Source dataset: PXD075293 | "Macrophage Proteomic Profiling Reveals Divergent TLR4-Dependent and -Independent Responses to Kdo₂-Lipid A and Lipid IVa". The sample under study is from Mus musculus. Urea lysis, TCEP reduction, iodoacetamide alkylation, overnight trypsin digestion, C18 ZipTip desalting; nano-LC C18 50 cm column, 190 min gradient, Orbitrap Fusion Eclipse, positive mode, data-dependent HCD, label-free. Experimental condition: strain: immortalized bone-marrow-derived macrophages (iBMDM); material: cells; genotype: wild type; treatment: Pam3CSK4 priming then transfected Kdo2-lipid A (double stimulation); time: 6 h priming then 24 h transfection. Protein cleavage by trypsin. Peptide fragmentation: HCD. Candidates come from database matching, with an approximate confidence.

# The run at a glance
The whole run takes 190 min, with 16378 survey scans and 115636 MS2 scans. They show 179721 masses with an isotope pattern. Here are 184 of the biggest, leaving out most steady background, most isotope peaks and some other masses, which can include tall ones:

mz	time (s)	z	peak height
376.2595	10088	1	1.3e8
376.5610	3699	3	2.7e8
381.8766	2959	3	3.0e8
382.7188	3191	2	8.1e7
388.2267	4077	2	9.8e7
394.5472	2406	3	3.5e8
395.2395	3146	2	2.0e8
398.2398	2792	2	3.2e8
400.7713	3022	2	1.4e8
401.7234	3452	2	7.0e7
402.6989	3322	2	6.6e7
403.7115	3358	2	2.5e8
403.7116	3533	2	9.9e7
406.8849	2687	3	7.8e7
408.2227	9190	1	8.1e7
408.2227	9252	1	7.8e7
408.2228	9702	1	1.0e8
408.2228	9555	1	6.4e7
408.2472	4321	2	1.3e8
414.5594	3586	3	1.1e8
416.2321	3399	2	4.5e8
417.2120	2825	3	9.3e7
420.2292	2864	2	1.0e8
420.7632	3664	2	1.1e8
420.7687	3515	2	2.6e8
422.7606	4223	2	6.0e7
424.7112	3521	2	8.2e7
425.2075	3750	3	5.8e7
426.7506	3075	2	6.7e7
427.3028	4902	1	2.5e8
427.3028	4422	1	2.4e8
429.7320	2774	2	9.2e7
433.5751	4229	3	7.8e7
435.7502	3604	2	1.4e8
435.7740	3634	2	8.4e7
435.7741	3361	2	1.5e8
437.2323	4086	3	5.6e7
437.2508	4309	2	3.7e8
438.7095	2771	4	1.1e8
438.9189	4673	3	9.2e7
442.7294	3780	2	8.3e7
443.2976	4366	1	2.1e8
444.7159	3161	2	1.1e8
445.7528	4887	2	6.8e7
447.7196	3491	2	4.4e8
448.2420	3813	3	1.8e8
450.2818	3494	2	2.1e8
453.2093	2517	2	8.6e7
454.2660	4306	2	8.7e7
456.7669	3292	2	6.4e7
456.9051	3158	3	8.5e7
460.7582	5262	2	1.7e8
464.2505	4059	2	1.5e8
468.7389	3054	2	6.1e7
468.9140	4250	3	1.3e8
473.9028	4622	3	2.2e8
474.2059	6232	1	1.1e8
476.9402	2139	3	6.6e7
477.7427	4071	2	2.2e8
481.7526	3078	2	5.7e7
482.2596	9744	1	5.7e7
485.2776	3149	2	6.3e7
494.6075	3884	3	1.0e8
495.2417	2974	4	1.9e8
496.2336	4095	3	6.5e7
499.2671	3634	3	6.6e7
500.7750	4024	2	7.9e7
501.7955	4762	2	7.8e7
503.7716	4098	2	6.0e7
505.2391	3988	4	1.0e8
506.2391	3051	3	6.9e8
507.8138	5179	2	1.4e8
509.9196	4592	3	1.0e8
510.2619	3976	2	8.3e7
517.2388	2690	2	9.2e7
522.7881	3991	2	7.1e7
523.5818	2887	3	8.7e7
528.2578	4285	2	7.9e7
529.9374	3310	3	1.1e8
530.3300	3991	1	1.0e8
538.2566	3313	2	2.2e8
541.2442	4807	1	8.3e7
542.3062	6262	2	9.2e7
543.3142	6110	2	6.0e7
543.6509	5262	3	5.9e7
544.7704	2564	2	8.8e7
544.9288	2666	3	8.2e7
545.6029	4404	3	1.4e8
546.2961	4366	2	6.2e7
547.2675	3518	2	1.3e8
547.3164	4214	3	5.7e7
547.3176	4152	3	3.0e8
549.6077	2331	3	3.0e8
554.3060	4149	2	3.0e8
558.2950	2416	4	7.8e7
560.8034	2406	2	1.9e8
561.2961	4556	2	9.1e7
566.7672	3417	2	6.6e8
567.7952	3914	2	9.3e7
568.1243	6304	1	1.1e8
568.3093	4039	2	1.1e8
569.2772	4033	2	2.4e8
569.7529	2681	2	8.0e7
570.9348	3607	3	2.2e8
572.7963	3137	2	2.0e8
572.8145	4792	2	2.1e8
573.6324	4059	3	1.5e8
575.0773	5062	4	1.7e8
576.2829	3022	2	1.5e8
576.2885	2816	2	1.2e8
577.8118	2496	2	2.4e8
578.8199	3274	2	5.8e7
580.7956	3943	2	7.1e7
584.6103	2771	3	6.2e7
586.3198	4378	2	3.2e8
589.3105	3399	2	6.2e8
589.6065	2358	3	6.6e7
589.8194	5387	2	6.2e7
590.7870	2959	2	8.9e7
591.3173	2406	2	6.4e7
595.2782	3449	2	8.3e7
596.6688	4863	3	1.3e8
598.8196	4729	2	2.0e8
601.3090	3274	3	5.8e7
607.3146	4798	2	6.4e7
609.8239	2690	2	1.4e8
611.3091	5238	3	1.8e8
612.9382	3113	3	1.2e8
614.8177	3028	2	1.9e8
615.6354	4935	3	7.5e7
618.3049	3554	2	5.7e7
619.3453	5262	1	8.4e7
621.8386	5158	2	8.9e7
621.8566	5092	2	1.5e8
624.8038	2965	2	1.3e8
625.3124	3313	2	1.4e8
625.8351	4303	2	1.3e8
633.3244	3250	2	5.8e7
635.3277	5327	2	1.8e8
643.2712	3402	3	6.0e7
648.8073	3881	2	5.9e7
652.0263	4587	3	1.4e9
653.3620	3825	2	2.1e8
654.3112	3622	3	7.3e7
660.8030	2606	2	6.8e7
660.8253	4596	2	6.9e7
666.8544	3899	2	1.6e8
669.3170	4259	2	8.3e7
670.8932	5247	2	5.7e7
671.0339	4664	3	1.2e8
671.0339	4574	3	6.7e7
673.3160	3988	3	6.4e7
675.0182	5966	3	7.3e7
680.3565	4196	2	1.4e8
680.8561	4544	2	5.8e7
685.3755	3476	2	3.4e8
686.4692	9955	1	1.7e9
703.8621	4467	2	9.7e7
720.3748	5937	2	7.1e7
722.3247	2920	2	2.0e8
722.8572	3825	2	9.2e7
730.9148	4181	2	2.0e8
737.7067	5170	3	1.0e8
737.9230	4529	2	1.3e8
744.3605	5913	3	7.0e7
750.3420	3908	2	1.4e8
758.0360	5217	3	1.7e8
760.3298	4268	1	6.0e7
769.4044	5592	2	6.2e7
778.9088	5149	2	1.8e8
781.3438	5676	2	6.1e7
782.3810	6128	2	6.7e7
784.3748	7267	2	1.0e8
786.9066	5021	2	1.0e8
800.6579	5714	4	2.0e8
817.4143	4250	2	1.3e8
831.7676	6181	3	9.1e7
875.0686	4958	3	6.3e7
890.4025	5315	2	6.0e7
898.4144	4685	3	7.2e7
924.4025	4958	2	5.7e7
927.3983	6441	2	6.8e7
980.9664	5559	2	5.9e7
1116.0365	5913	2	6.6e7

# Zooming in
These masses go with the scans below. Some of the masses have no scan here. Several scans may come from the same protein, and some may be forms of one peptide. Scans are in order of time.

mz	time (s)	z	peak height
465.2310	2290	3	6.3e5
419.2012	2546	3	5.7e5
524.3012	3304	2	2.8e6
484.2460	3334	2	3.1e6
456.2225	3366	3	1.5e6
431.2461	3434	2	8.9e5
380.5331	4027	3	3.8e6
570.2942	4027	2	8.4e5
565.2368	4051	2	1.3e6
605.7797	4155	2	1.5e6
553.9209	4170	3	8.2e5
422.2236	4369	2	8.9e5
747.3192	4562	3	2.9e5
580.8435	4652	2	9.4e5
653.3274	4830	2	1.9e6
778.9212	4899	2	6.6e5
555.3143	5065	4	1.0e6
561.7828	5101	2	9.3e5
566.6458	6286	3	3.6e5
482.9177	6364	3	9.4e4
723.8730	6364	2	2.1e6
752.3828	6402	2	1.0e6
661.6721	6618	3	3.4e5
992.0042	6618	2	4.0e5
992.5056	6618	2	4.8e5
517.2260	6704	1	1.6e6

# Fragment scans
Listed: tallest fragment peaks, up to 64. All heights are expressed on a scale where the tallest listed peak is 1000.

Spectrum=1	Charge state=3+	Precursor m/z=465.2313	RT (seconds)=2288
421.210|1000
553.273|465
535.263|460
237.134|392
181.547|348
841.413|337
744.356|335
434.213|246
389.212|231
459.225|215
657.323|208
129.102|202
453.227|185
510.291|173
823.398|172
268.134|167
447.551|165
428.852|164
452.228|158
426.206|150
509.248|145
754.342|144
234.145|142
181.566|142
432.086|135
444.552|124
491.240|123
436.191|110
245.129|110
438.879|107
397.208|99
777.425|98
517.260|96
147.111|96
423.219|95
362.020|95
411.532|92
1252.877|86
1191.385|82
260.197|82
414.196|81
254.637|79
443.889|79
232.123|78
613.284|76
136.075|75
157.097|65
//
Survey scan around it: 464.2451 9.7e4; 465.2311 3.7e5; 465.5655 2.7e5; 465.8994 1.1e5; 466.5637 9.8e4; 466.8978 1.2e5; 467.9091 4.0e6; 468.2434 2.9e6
Peaks accounted for: 147.111 y1 +K | 234.145 y2 +S | 397.208 y3 +Y | 510.291 y4 +I | 657.323 y5 +M(+15.99) | 744.356 y6 +S | 841.413 y7 +P | 421.210 y7++ | 237.134 b2 +VH | 452.228 b5 +GGT | 553.273 b6 +T | 129.102 y1-H2O | 823.398 y7-H2O | 389.212 y7-CH4SO++ | 434.213 b5-H2O | 535.263 b6-H2O | 268.134 b6-H2O++ | 459.225 prec-H2O+++ | 136.075 Y immonium
Top candidate: VHGGTTPSM(+15.99)IYSK
Probability correct: 99%
Protein: E3 ubiquitin-protein ligase RNF213 (Rnf213, E9Q555)

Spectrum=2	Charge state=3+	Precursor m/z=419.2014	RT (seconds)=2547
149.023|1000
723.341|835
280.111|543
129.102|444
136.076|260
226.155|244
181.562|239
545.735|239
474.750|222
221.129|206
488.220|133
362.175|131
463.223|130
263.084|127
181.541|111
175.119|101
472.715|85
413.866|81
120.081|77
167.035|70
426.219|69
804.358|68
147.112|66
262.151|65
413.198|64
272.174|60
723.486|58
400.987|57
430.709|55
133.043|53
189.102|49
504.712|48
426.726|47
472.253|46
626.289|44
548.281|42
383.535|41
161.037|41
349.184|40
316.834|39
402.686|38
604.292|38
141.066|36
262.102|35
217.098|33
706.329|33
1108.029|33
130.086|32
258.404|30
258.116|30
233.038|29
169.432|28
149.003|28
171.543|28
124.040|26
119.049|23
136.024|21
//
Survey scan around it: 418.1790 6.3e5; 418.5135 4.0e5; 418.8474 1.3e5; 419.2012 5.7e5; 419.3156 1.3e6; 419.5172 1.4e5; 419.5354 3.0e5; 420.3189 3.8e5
Peaks accounted for: 175.119 y1 +R | 262.151 y2 +S | 349.184 y3 +S | 463.223 y4 +N | 626.289 y5 +Y | 723.341 y6 +P | 362.175 y6++ | 426.219 y7++ +K | 474.750 y8++ +P | 316.834 y8+++ | 548.281 y9++ +F | 133.043 a1 | 280.111 a2 | 413.198 prec-H2O+++ | 120.081 F immonium | 136.076 Y immonium
Top candidate: C(+57.02)FPKPYNSSR
Probability correct: 99%
Protein: E3 ubiquitin-protein ligase RNF213 (Rnf213, E9Q555)

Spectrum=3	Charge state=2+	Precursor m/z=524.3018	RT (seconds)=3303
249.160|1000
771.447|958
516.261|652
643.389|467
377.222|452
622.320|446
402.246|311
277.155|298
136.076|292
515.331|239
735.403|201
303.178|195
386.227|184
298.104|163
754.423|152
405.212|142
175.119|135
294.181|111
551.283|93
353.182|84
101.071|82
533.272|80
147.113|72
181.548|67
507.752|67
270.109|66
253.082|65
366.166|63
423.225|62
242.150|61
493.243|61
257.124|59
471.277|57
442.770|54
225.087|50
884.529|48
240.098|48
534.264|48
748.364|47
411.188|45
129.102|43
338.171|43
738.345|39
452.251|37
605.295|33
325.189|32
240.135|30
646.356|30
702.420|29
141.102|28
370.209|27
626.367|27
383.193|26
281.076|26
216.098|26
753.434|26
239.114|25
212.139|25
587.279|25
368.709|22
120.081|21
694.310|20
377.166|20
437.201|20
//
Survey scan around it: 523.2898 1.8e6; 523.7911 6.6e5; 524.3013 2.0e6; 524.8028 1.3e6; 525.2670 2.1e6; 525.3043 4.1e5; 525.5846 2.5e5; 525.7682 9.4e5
Peaks accounted for: 175.119 y1 +R | 303.178 y2 +Q | 402.246 y3 +V | 515.331 y4 +I | 643.389 y5 +Q | 771.447 y6 +Q | 386.227 y6++ | 884.529 y7 +I | 442.770 y7++ | 277.155 b2 +YI | 405.212 b3 +Q | 533.272 b4 +Q | 646.356 b5 +I | 626.367 y5-NH3 | 754.423 y6-NH3 | 249.160 a2 | 377.222 a3 | 242.150 internal IQ | 257.124 internal QQ | 370.209 internal IQQ | 101.071 Q immonium | 136.076 Y immonium
Top candidate: YIQQIVQR
Probability correct: 99%
Protein: E3 ubiquitin-protein ligase RNF213 (Rnf213, E9Q555)

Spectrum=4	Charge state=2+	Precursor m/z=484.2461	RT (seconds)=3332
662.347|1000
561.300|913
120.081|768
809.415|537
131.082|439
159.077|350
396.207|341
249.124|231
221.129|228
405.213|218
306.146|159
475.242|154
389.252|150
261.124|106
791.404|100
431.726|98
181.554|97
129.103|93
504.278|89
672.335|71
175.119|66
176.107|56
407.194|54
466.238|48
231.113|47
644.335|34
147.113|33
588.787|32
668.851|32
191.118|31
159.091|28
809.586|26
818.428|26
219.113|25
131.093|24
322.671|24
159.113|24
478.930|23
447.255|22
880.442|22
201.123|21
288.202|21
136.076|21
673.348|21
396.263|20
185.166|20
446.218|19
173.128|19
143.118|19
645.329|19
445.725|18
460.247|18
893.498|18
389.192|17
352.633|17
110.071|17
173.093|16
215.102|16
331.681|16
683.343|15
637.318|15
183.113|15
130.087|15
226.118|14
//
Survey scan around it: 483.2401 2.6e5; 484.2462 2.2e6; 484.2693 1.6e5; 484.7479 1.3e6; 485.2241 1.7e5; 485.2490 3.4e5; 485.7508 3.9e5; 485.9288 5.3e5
Peaks accounted for: 175.119 y1 +R | 288.202 y2 +L | 389.252 y3 +T | 504.278 y4 +D | 561.300 y5 +G | 662.347 y6 +T | 331.681 y6++ | 809.415 y7 +F | 405.213 y7++ | 159.077 b2 +SA | 306.146 b3 +F | 407.194 b4 +T | 644.335 y6-H2O | 322.671 y6-H2O++ | 791.404 y7-H2O | 396.207 y7-H2O++ | 431.726 y8-H2O++ | 131.082 a2 | 475.242 prec-H2O++ | 191.118 internal AF-CO | 219.113 internal AF | 221.129 internal FT-CO | 231.113 internal FT-H2O | 249.124 internal FT | 120.081 F immonium
Top candidate: SAFTGDTLR
Probability correct: 99%
Protein: E3 ubiquitin-protein ligase RNF213 (Rnf213, E9Q555)

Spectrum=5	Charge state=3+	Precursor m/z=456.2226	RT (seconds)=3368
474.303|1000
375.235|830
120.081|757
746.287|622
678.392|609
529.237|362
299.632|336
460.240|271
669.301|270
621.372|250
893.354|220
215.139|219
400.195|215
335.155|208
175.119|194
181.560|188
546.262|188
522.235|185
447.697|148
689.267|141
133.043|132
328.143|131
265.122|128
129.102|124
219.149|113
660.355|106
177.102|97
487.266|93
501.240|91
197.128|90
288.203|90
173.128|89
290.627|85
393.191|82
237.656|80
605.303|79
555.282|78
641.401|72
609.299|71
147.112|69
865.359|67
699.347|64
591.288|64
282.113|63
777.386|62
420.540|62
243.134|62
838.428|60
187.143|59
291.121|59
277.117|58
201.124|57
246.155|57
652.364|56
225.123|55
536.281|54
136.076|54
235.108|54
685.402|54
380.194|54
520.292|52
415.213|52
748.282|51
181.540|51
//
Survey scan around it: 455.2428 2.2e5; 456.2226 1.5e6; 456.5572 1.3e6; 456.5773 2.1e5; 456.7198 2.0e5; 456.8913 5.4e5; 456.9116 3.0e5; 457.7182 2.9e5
Peaks accounted for: 175.119 y1 +R | 288.203 y2 +L | 375.235 y3 +S | 474.303 y4 +V | 237.656 y4++ | 621.372 y5 +F | 678.392 y6 +G | 838.428 y7 +C(+57.02) | 400.195 b3 +REN | 529.237 b4 +E | 265.122 b4++ | 689.267 b5 +C(+57.02) | 746.287 b6 +G | 893.354 b7 +F | 501.240 a4 | 865.359 a7 | 173.128 internal SL-CO | 201.124 internal SL | 120.081 F immonium | 133.043 C(cam) immonium
Top candidate: RENEC(+57.02)GFVSLR
Probability correct: 99%
Protein: E3 ubiquitin-protein ligase RNF213 (Rnf213, E9Q555)

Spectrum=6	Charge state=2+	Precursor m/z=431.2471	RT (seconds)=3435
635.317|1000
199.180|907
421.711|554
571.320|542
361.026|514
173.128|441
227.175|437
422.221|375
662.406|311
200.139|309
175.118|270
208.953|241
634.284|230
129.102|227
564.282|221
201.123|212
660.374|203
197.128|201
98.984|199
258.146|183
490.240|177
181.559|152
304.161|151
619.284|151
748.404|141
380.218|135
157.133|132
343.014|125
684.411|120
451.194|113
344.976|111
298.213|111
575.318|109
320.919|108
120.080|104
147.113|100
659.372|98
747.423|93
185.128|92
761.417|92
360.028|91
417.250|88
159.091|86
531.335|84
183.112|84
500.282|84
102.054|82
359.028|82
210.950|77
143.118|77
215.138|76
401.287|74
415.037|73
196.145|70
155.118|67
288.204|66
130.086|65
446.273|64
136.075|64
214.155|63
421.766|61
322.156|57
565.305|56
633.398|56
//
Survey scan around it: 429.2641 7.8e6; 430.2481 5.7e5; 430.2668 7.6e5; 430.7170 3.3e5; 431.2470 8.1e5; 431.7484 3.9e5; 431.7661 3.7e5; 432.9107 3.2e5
Peaks accounted for: 175.118 y1 +R | 322.156 y2 +M(+15.99) | 451.194 y3 +E | 564.282 y4 +I | 635.317 y5 +A | 748.404 y6 +L | 227.175 b2 +IL | 298.213 b3 +A | 500.282 y4-CH4SO | 571.320 y5-CH4SO | 199.180 a2 | 102.054 E immonium
Top candidate: ILAIEM(+15.99)R
Probability correct: 99%
Protein: E3 ubiquitin-protein ligase RNF213 (Rnf213, E9Q555)

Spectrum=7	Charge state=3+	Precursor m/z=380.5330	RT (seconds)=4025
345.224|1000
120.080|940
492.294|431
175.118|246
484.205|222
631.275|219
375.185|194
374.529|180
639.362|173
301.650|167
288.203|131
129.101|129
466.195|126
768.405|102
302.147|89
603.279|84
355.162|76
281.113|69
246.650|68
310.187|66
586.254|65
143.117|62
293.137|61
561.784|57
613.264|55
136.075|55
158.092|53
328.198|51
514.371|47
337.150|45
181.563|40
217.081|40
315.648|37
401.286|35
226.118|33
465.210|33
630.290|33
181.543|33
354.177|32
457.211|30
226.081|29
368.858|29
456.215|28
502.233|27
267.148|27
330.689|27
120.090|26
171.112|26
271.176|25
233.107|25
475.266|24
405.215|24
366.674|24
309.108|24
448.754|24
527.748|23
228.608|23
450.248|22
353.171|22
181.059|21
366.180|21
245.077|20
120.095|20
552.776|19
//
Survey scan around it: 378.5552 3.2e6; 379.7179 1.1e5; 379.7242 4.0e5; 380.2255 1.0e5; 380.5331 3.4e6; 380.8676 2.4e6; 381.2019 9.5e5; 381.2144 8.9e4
Peaks accounted for: 175.118 y1 +R | 288.203 y2 +L | 345.224 y3 +G | 492.294 y4 +F | 246.650 y4++ | 639.362 y5 +F | 768.405 y6 +E | 448.754 y7++ +K | 158.092 y1-NH3 | 271.176 y2-NH3 | 328.198 y3-NH3 | 475.266 y4-NH3 | 226.081 b2-H2O | 354.177 b3-H2O | 355.162 b3-NH3 | 484.205 b4-NH3 | 630.290 b5-H2O | 631.275 b5-NH3 | 315.648 b5-H2O++ | 374.529 prec-H2O+++ | 143.117 internal GL-CO | 171.112 internal GL | 405.215 internal KEF | 120.080 F immonium
Top candidate: QDKEFFGLR
Probability correct: 99%
Protein: E3 ubiquitin-protein ligase RNF213 (Rnf213, E9Q555)

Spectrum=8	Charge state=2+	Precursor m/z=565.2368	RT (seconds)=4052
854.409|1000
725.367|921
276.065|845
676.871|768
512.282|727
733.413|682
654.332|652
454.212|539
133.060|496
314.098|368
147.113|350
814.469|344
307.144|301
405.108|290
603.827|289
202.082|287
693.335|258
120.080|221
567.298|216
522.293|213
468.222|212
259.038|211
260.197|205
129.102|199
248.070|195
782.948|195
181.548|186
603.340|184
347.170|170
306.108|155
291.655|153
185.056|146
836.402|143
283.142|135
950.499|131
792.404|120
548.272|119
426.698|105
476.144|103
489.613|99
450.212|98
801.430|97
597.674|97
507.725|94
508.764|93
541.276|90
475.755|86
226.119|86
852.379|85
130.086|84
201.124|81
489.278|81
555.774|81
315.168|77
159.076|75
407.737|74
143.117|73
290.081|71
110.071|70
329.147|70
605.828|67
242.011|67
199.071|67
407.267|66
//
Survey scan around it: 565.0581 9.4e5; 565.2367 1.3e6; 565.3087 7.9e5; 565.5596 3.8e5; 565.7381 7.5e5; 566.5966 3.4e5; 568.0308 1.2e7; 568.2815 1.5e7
Peaks accounted for: 147.113 y1 +K | 307.144 y2 +C(+57.02) | 454.212 y3 +F | 567.298 y4 +I | 654.332 y5 +S | 725.367 y6 +A | 854.409 y7 +E | 507.725 y8++ +C(+57.02) | 276.065 b2 +DC(+57.02) | 405.108 b3 +E | 476.144 b4 +A | 129.102 y1-H2O | 130.086 y1-NH3 | 836.402 y7-H2O | 248.070 a2 | 159.076 internal AS | 201.124 internal SI | 290.081 internal C(+57.02)E | 120.080 F immonium
Top candidate: DC(+57.02)EASIFC(+57.02)K
Probability correct: 99%
Protein: E3 ubiquitin-protein ligase RNF213 (Rnf213, E9Q555)

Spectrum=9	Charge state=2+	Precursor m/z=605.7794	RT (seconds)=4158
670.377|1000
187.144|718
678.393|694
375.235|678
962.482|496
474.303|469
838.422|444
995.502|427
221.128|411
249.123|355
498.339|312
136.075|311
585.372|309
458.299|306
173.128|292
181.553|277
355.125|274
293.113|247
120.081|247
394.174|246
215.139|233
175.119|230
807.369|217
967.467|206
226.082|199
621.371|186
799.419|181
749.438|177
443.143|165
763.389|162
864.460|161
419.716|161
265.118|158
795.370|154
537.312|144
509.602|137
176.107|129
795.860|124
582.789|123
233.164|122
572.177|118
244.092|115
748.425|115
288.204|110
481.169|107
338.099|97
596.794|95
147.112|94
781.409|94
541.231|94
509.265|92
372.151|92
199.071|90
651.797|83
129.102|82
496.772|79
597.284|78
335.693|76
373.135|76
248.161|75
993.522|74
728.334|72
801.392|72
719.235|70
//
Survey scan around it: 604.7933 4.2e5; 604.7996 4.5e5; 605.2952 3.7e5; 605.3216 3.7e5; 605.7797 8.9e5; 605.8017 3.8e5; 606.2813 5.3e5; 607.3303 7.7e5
Against scan 5, this peptide measures about 156.10 Da lighter. Shared peaks include that scan's y1, y2, y3, y4, y5, y6 and y7. Moved by the same mass: that scan's b3 to 244.092 (b2 here), b4 to 373.135 (b3 here).
Peaks accounted for: 175.119 y1 +R | 288.204 y2 +L | 375.235 y3 +S | 474.303 y4 +V | 621.371 y5 +F | 678.393 y6 +G | 838.422 y7 +C(+57.02) | 419.716 y7++ | 967.467 y8 +E | 244.092 b2 +EN | 373.135 b3 +E | 226.082 b2-H2O | 355.125 b3-H2O | 572.177 b5-H2O | 120.081 F immonium
Top candidate: ENEC(+57.02)GFVSLR
Probability correct: 99%
Protein: E3 ubiquitin-protein ligase RNF213 (Rnf213, E9Q555)
Probably co-isolated: FTYEPDPITK (2+), giving 147.112 y1 | 248.161 y2 | 249.123 b2 | 458.299 y4 | 541.231 b4 | 670.377 y6 | 799.419 y7 | 962.482 y8

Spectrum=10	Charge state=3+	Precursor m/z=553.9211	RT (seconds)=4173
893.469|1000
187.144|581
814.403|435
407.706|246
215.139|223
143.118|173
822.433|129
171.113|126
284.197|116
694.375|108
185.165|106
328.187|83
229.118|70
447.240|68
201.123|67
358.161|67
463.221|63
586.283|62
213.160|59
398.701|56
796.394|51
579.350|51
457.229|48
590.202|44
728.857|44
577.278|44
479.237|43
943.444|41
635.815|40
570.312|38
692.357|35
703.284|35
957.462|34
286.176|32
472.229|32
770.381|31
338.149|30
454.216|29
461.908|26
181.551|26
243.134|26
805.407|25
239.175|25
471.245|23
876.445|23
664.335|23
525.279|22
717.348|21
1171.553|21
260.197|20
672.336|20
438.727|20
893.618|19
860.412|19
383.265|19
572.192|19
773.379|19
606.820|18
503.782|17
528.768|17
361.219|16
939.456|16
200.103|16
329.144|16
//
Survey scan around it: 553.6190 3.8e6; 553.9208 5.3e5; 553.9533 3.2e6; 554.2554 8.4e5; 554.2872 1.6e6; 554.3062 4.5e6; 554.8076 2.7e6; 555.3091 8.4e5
Peaks accounted for: 672.336 y5 | 773.379 y6 +T | 860.412 y7 +S | 957.462 y8 +P | 479.237 y8++ | 590.202 b4 | 703.284 b5 +I | 939.456 y8-H2O | 572.192 b4-H2O
Top candidate: EHC(+57.02)YIPSTFSQYK
Probability correct: 90%
Protein: E3 ubiquitin-protein ligase RNF213 (Rnf213, E9Q555)
Probably co-isolated: TIAQDYGVLK (2+), giving 215.139 b2 | 260.197 y2 | 286.176 b3 | 579.350 y5 | 694.375 y6 | 822.433 y7 | 893.469 y8

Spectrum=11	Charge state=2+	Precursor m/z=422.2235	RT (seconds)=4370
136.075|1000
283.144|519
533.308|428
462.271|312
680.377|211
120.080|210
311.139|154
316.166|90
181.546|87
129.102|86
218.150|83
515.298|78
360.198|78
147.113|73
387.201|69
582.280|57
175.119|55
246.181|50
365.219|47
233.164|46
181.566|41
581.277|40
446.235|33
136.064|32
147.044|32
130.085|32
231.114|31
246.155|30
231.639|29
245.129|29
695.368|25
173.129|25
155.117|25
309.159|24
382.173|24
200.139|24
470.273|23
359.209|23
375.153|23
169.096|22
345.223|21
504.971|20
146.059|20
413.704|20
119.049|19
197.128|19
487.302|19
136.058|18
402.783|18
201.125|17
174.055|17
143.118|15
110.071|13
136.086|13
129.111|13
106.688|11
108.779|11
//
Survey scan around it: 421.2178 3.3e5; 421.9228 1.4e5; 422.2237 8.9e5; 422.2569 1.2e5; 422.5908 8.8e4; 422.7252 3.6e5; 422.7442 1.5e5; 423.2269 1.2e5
Peaks accounted for: 147.113 y1 +K | 218.150 y2 +A | 365.219 y3 +F | 462.271 y4 +P | 231.639 y4++ | 533.308 y5 +A | 680.377 y6 +F | 311.139 b2 +YF | 382.173 b3 +A | 129.102 y1-H2O | 130.085 y1-NH3 | 200.139 y2-H2O | 201.125 y2-NH3 | 283.144 a2 | 169.096 internal AP | 245.129 internal PF | 316.166 internal FAP | 387.201 internal APFA | 120.080 F immonium | 136.075 Y immonium
Top candidate: YFAPFAK
Probability correct: 99%
Protein: E3 ubiquitin-protein ligase RNF213 (Rnf213, E9Q555)

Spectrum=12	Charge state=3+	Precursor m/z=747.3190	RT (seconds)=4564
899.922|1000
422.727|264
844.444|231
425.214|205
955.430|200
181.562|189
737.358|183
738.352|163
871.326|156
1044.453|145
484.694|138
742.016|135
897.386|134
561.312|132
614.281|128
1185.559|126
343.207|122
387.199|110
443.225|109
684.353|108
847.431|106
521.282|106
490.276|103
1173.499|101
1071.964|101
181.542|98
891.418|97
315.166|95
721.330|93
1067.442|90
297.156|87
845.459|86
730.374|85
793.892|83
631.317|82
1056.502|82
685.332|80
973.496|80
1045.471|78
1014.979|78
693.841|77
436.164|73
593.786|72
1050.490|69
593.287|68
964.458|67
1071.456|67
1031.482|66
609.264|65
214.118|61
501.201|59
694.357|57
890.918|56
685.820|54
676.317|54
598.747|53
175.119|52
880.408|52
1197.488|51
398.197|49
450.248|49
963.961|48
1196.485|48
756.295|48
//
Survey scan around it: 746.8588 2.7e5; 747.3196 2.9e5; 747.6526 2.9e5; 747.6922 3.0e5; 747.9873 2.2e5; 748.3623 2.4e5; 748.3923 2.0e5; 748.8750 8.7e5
Peaks accounted for: 175.119 y1 +R | 450.248 y3 +FQ | 521.282 y4 +A | 737.358 y6 +SE | 897.386 y7 +C(+57.02) | 1044.453 y8 +F | 1173.499 y9 +E | 609.264 b6 | 756.295 b7 +M(+15.99) | 871.326 b8 +D | 436.164 b8++ | 484.694 b9++ +P | 1067.442 b10 +V | 1196.485 b11 +E | 598.747 b11++ | 676.317 y11-H2O++ | 1197.488 b11 isotope
Top candidate: SHTDPAM(+15.99)DPVEFC(+57.02)SEAFQR
Probability correct: 95%
Protein: E3 ubiquitin-protein ligase RNF213 (Rnf213, E9Q555)

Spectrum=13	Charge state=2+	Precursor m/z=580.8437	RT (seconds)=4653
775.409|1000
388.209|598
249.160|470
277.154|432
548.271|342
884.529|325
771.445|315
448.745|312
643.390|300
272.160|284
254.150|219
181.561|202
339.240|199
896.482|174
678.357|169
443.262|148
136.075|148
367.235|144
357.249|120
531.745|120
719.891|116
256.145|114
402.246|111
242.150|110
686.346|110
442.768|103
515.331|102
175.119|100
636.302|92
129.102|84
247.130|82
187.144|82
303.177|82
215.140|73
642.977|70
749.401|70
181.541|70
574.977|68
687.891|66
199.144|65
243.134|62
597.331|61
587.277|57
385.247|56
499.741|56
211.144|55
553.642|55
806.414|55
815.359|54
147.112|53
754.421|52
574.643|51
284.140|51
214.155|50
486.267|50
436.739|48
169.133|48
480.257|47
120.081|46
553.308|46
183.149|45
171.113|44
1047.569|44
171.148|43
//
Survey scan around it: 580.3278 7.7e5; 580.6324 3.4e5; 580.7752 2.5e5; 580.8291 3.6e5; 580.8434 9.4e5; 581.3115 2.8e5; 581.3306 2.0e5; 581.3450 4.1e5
Relative to scan 3, this peptide measures about 113.08 Da heavier. Recurring here: that scan's y1, y2, y3, y4, y5, y6, y7 and y7++.
Peaks accounted for: 175.119 y1 +R | 303.177 y2 +Q | 402.246 y3 +V | 515.331 y4 +I | 643.390 y5 +Q | 771.445 y6 +Q | 884.529 y7 +I | 442.768 y7++ | 277.154 b2 +LY | 754.421 y6-NH3 | 249.160 a2 | 136.075 Y immonium
Top candidate: LYIQQIVQR
Probability correct: 99%
Protein: E3 ubiquitin-protein ligase RNF213 (Rnf213, E9Q555)

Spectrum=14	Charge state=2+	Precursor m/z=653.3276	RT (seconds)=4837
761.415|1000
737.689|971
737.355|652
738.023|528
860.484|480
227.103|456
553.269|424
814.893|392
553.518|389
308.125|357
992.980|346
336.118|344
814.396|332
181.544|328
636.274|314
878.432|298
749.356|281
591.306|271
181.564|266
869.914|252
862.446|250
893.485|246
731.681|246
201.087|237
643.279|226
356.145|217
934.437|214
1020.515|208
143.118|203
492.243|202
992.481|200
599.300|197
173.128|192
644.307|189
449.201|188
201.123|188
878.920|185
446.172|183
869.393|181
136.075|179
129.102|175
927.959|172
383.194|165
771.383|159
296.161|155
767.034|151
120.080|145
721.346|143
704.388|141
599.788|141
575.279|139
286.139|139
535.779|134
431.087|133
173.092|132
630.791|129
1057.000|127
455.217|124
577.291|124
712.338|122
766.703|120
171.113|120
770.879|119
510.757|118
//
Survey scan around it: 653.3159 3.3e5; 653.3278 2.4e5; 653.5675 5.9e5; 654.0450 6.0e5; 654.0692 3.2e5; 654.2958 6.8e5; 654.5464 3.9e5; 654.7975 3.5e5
Peaks accounted for: 492.243 y4 | 591.306 y5 +V | 704.388 y6 +I | 761.415 y7 +G | 860.484 y8 +V | 1020.515 y9 +C(+57.02) | 510.757 y9++ | 286.139 b3 +DGL | 446.172 b4 +C(+57.02)
Top candidate: DGLC(+57.02)VGIVTSER
Probability correct: 99%
Protein: E3 ubiquitin-protein ligase RNF213 (Rnf213, E9Q555)

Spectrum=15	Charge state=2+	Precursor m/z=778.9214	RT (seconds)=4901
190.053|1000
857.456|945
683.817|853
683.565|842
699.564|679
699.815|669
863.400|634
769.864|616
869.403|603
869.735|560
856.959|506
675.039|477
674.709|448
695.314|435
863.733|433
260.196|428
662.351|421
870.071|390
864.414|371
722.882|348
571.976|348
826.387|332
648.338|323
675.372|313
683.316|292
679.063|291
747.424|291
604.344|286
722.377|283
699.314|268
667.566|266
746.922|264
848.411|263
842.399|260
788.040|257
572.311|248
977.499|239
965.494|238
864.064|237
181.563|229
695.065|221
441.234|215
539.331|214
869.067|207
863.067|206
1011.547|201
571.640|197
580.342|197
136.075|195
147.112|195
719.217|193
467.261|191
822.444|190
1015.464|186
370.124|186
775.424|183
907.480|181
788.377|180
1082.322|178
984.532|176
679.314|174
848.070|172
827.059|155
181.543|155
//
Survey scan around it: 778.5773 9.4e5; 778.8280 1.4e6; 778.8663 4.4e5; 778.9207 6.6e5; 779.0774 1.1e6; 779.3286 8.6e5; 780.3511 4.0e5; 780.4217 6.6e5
Peaks accounted for: 147.112 y1 +K | 648.338 y6 | 864.414 y8 +SE | 977.499 y9 +L | 722.377 y13++ | 467.261 b4 | 580.342 b5 +L | 746.922 prec-CH4SO++ | 722.882 y13++ isotope | 747.424 prec-CH4SO++ isotope
Top candidate: LPQQLLSEPSLM(+15.99)GK
Probability correct: 90%
Protein: E3 ubiquitin-protein ligase RNF213 (Rnf213, E9Q555)

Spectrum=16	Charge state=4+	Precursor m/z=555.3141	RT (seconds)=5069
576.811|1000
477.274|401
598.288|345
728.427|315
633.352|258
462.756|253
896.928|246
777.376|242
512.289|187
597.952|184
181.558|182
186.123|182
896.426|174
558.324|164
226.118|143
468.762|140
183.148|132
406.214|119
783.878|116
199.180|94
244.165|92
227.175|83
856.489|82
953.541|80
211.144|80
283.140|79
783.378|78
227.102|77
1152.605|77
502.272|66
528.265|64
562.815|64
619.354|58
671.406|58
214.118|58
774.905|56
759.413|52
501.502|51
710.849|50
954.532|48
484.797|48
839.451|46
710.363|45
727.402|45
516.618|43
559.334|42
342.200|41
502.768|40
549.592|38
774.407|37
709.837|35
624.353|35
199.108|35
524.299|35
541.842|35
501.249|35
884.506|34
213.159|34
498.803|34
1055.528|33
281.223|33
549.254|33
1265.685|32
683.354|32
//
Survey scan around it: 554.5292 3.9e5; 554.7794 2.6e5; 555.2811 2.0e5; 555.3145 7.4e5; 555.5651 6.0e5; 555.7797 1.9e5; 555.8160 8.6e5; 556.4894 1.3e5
Peaks accounted for: 244.165 y2 +PK | 558.324 y5 +SVQ | 671.406 y6 +L | 728.427 y7 +G | 856.489 y8 +Q | 953.541 y9 +P | 477.274 y9++ | 406.214 b7++ | 462.756 b8++ +L | 512.289 b9++ +V | 1152.605 b10 +E | 576.811 b10++ | 633.352 b11++ +I | 516.618 b14+++ +PQG | 468.762 y9-NH3++ | 624.353 b11-H2O++ | 183.148 internal IP-CO | 211.144 internal IP | 213.159 internal LV | 226.118 internal PQ | 283.140 internal PQG | 342.200 internal LVE
Top candidate: RSPGHLYLVEIPQGLSVQPK
Probability correct: 99%
Protein: E3 ubiquitin-protein ligase RNF213 (Rnf213, E9Q555)

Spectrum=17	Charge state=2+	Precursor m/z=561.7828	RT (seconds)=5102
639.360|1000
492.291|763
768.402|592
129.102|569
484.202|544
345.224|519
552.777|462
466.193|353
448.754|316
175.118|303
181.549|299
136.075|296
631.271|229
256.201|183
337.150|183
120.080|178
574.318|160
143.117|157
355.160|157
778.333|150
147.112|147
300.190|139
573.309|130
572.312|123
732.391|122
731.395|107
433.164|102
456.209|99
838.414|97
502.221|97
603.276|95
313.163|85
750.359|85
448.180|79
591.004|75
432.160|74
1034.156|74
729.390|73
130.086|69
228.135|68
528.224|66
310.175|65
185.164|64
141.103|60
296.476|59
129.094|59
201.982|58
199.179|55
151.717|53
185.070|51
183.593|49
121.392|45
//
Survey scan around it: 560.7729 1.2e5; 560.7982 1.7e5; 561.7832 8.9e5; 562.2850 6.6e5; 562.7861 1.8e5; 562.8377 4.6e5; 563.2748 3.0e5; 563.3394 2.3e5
Relative to scan 7, the neutral mass is about 17.03 Da lighter. Recurring here: that scan's y1, y3, y4, y5, y6 and y7++.
Peaks accounted for: 175.118 y1 +R | 345.224 y3 +GL | 492.291 y4 +F | 639.360 y5 +F | 768.402 y6 +E | 448.754 y7++ +K | 355.160 b3 +(-17.03)-QDK | 484.202 b4 +E | 631.271 b5 +F | 778.333 b6 +F | 337.150 b3-H2O | 466.193 b4-H2O | 456.209 a4 | 603.276 a5 | 552.777 prec-H2O++ | 120.080 F immonium
Top candidate: (-17.03)-QDKEFFGLR
Probability correct: 99%
Protein: E3 ubiquitin-protein ligase RNF213 (Rnf213, E9Q555)

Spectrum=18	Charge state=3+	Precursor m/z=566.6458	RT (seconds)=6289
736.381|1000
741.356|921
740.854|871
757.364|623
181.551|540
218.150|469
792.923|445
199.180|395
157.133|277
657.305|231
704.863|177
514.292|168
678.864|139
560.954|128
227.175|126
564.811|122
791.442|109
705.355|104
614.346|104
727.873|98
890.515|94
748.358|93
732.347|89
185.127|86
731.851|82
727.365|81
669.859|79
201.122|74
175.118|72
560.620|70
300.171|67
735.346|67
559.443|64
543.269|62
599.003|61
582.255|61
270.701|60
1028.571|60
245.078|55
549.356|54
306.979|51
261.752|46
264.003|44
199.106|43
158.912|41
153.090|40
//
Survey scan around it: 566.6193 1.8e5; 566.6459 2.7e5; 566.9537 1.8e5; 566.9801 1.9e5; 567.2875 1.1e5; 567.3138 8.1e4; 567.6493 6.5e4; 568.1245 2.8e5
Peaks accounted for: 175.118 y1 +R | 791.442 y6 | 890.515 y7 +V | 514.292 y8++ +H | 564.811 y9++ +T | 614.346 y10++ +V | 678.864 y11++ +E | 736.381 y12++ +D | 792.923 y13++ +L | 227.175 b2 +IL | 669.859 y11-H2O++ | 727.873 y12-NH3++ | 199.180 a2
Top candidate: ILDEVTHVQDLFLR
Probability correct: 99%
Protein: E3 ubiquitin-protein ligase RNF213 (Rnf213, E9Q555)

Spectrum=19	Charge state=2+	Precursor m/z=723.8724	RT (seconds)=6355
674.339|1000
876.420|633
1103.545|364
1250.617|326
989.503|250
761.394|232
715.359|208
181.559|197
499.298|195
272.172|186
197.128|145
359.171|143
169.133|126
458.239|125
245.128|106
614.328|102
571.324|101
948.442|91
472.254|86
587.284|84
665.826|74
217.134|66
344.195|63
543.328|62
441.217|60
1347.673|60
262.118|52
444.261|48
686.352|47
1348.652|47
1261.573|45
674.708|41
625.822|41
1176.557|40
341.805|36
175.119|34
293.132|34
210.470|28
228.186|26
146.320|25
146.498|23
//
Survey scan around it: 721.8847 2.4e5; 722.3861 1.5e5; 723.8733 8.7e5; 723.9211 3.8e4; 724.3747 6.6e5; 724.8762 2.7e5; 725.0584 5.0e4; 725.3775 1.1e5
Peaks accounted for: 175.119 y1 +R | 272.172 y2 +P | 499.298 y4 +NL | 614.328 y5 +D | 761.394 y6 +F | 876.420 y7 +D | 989.503 y8 +I | 1103.545 y9 +N | 1250.617 y10 +F | 1347.673 y11 +P | 674.339 y11++ | 197.128 b2 +VP | 344.195 b3 +F | 458.239 b4 +N | 571.324 b5 +I | 686.352 b6 +D | 948.442 b8 +FD | 665.826 y11-NH3++ | 441.217 b4-NH3 | 169.133 a2 | 543.328 a5 | 715.359 prec-NH3++ | 217.134 internal PF-CO | 245.128 internal PF | 262.118 internal FN | 359.171 internal PFN | 472.254 internal PFNI | 587.284 internal PFNID
Top candidate: VPFNIDFDNLPR
Probability correct: 99%
Protein: E3 ubiquitin-protein ligase RNF213 (Rnf213, E9Q555)

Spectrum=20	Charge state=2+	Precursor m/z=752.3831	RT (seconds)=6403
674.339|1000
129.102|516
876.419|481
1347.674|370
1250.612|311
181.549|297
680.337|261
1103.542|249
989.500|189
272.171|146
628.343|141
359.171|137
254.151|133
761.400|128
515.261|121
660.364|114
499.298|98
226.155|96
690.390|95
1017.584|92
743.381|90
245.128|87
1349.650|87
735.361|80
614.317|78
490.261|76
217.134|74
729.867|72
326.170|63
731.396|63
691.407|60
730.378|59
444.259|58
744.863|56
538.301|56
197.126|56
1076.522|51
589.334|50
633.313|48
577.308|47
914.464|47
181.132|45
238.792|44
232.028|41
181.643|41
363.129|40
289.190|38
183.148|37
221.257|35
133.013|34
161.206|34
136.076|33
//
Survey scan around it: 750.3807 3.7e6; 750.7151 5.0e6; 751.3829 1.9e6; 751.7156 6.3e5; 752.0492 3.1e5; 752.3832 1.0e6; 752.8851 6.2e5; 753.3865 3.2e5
Against scan 19, this peptide measures about 57.02 Da heavier. The peaks in common include scan 19's y5, y6, y7, y8, y9, y10, y11 and y11++. Shifted by that mass: that scan's b2 to 254.151, b4 to 515.261, b5 to 628.343, b6 to 743.381.
Peaks accounted for: 272.171 y2 +PR | 499.298 y4 +NL | 614.317 y5 +D | 761.400 y6 +F | 876.419 y7 +D | 989.500 y8 +I | 1103.542 y9 +N | 1250.612 y10 +F | 1347.674 y11 +P | 674.339 y11++ | 254.151 b2 +(+57.02)-VP | 515.261 b4 +FN | 628.343 b5 +I | 743.381 b6 +D | 129.102 a1 | 226.155 a2 | 217.134 internal PF-CO | 245.128 internal PF | 359.171 internal PFN
Top candidate: (+57.02)-VPFNIDFDNLPR
Probability correct: 90%
Protein: E3 ubiquitin-protein ligase RNF213 (Rnf213, E9Q555)

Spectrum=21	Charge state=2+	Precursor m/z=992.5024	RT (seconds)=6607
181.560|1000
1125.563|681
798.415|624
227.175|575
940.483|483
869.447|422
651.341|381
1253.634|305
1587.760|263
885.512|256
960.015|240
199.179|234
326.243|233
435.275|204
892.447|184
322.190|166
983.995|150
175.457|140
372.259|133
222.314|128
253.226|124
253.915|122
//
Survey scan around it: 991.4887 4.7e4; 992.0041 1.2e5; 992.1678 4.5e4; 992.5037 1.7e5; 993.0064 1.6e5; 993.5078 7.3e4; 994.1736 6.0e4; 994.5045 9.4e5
Peaks accounted for: 322.190 y2 +FR | 435.275 y3 +L | 651.341 y5 +SE | 798.415 y6 +F | 869.447 y7 +A | 940.483 y8 +A | 1125.563 y10 +GQ | 1253.634 y11 +Q | 227.175 b2 +II | 326.243 b3 +V | 199.179 a2
Top candidate: IIVADAM(+15.99)QGQAAFSELFR selected as M+1
Probability correct: 99%
Protein: E3 ubiquitin-protein ligase RNF213 (Rnf213, E9Q555)

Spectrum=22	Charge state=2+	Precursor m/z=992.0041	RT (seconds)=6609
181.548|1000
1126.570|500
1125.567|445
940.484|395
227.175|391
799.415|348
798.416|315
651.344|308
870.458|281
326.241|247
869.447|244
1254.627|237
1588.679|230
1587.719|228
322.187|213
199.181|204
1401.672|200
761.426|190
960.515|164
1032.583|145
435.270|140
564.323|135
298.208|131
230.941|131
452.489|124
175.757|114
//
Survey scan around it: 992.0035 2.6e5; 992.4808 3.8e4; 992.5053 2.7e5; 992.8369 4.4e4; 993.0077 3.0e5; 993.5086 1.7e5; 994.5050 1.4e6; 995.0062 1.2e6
Peaks accounted for: 322.187 y2 +FR | 435.270 y3 +L | 651.344 y5 +SE | 798.416 y6 +F | 869.447 y7 +A | 940.484 y8 +A | 1125.567 y10 +GQ | 227.175 b2 +II | 326.241 b3 +V | 1401.672 b14-H2O | 199.181 a2 | 1126.570 y10 isotope
Top candidate: IIVADAM(+15.99)QGQAAFSELFR
Probability correct: 99%
Protein: E3 ubiquitin-protein ligase RNF213 (Rnf213, E9Q555)

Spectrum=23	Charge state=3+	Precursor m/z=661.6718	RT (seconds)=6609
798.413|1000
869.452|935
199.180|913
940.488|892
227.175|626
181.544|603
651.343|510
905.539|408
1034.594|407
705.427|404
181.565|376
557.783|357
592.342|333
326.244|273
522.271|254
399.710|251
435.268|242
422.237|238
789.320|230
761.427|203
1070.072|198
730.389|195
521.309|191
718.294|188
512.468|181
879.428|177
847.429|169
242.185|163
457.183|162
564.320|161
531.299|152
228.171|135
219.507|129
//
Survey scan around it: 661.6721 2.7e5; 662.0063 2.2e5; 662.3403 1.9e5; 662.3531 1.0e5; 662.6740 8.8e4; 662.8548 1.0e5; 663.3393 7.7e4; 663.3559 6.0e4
Same neutral mass as scan 22, in a different charge state and at about the same time. The peaks in common include scan 22's b2, b3, y3, y5, y6, y7 and y8.
Peaks accounted for: 435.268 y3 +LFR | 651.343 y5 +SE | 798.413 y6 +F | 399.710 y6++ | 869.452 y7 +A | 940.488 y8 +A | 227.175 b2 +II | 326.244 b3 +V | 199.180 a2
Top candidate: IIVADAM(+15.99)QGQAAFSELFR
Probability correct: 99%
Protein: E3 ubiquitin-protein ligase RNF213 (Rnf213, E9Q555)

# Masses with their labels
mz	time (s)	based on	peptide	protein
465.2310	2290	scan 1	VHGGTTPSM(+15.99)IYSK	Rnf213
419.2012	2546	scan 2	C(+57.02)FPKPYNSSR	Rnf213
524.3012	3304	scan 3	YIQQIVQR	Rnf213
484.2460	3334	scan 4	SAFTGDTLR	Rnf213
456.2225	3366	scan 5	RENEC(+57.02)GFVSLR	Rnf213
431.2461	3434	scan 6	ILAIEM(+15.99)R	Rnf213
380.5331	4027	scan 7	QDKEFFGLR	Rnf213
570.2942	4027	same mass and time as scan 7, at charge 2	QDKEFFGLR	Rnf213
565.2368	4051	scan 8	DC(+57.02)EASIFC(+57.02)K	Rnf213
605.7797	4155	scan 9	ENEC(+57.02)GFVSLR	Rnf213
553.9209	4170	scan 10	EHC(+57.02)YIPSTFSQYK	Rnf213
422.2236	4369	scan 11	YFAPFAK	Rnf213
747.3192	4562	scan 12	SHTDPAM(+15.99)DPVEFC(+57.02)SEAFQR	Rnf213
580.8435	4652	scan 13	LYIQQIVQR	Rnf213
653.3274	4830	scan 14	DGLC(+57.02)VGIVTSER	Rnf213
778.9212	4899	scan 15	LPQQLLSEPSLM(+15.99)GK	Rnf213
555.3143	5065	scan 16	RSPGHLYLVEIPQGLSVQPK	Rnf213
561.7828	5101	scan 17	(-17.03)-QDKEFFGLR	Rnf213
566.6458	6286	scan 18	ILDEVTHVQDLFLR	Rnf213
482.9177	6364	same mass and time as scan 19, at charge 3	VPFNIDFDNLPR	Rnf213
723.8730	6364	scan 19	VPFNIDFDNLPR	Rnf213
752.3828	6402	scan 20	(+57.02)-VPFNIDFDNLPR	Rnf213
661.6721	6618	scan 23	IIVADAM(+15.99)QGQAAFSELFR	Rnf213
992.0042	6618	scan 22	IIVADAM(+15.99)QGQAAFSELFR	Rnf213
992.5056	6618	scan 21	IIVADAM(+15.99)QGQAAFSELFR selected as M+1	Rnf213
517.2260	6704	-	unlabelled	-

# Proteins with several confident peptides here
- Scans 1, 2, 3, 4, 5, 6, 7, 8, 9, 10, 11, 12, 13, 14, 15, 16, 17, 18, 19, 20, 21, 22 and 23: 19 peptides of E3 ubiquitin-protein ligase RNF213 (Rnf213, E9Q555). These scans cover residues 1726-1739, 1897-1909, 1944-1955, 2051-2070, 2109-2127, 2189-2206, 2320-2331, 2364-2370, 2412-2424, 2553-2561, 2590-2600, 2671-2680, 2682-2695, 2741-2758, 2892-2898 and 2907-2915 of its 5148 residues.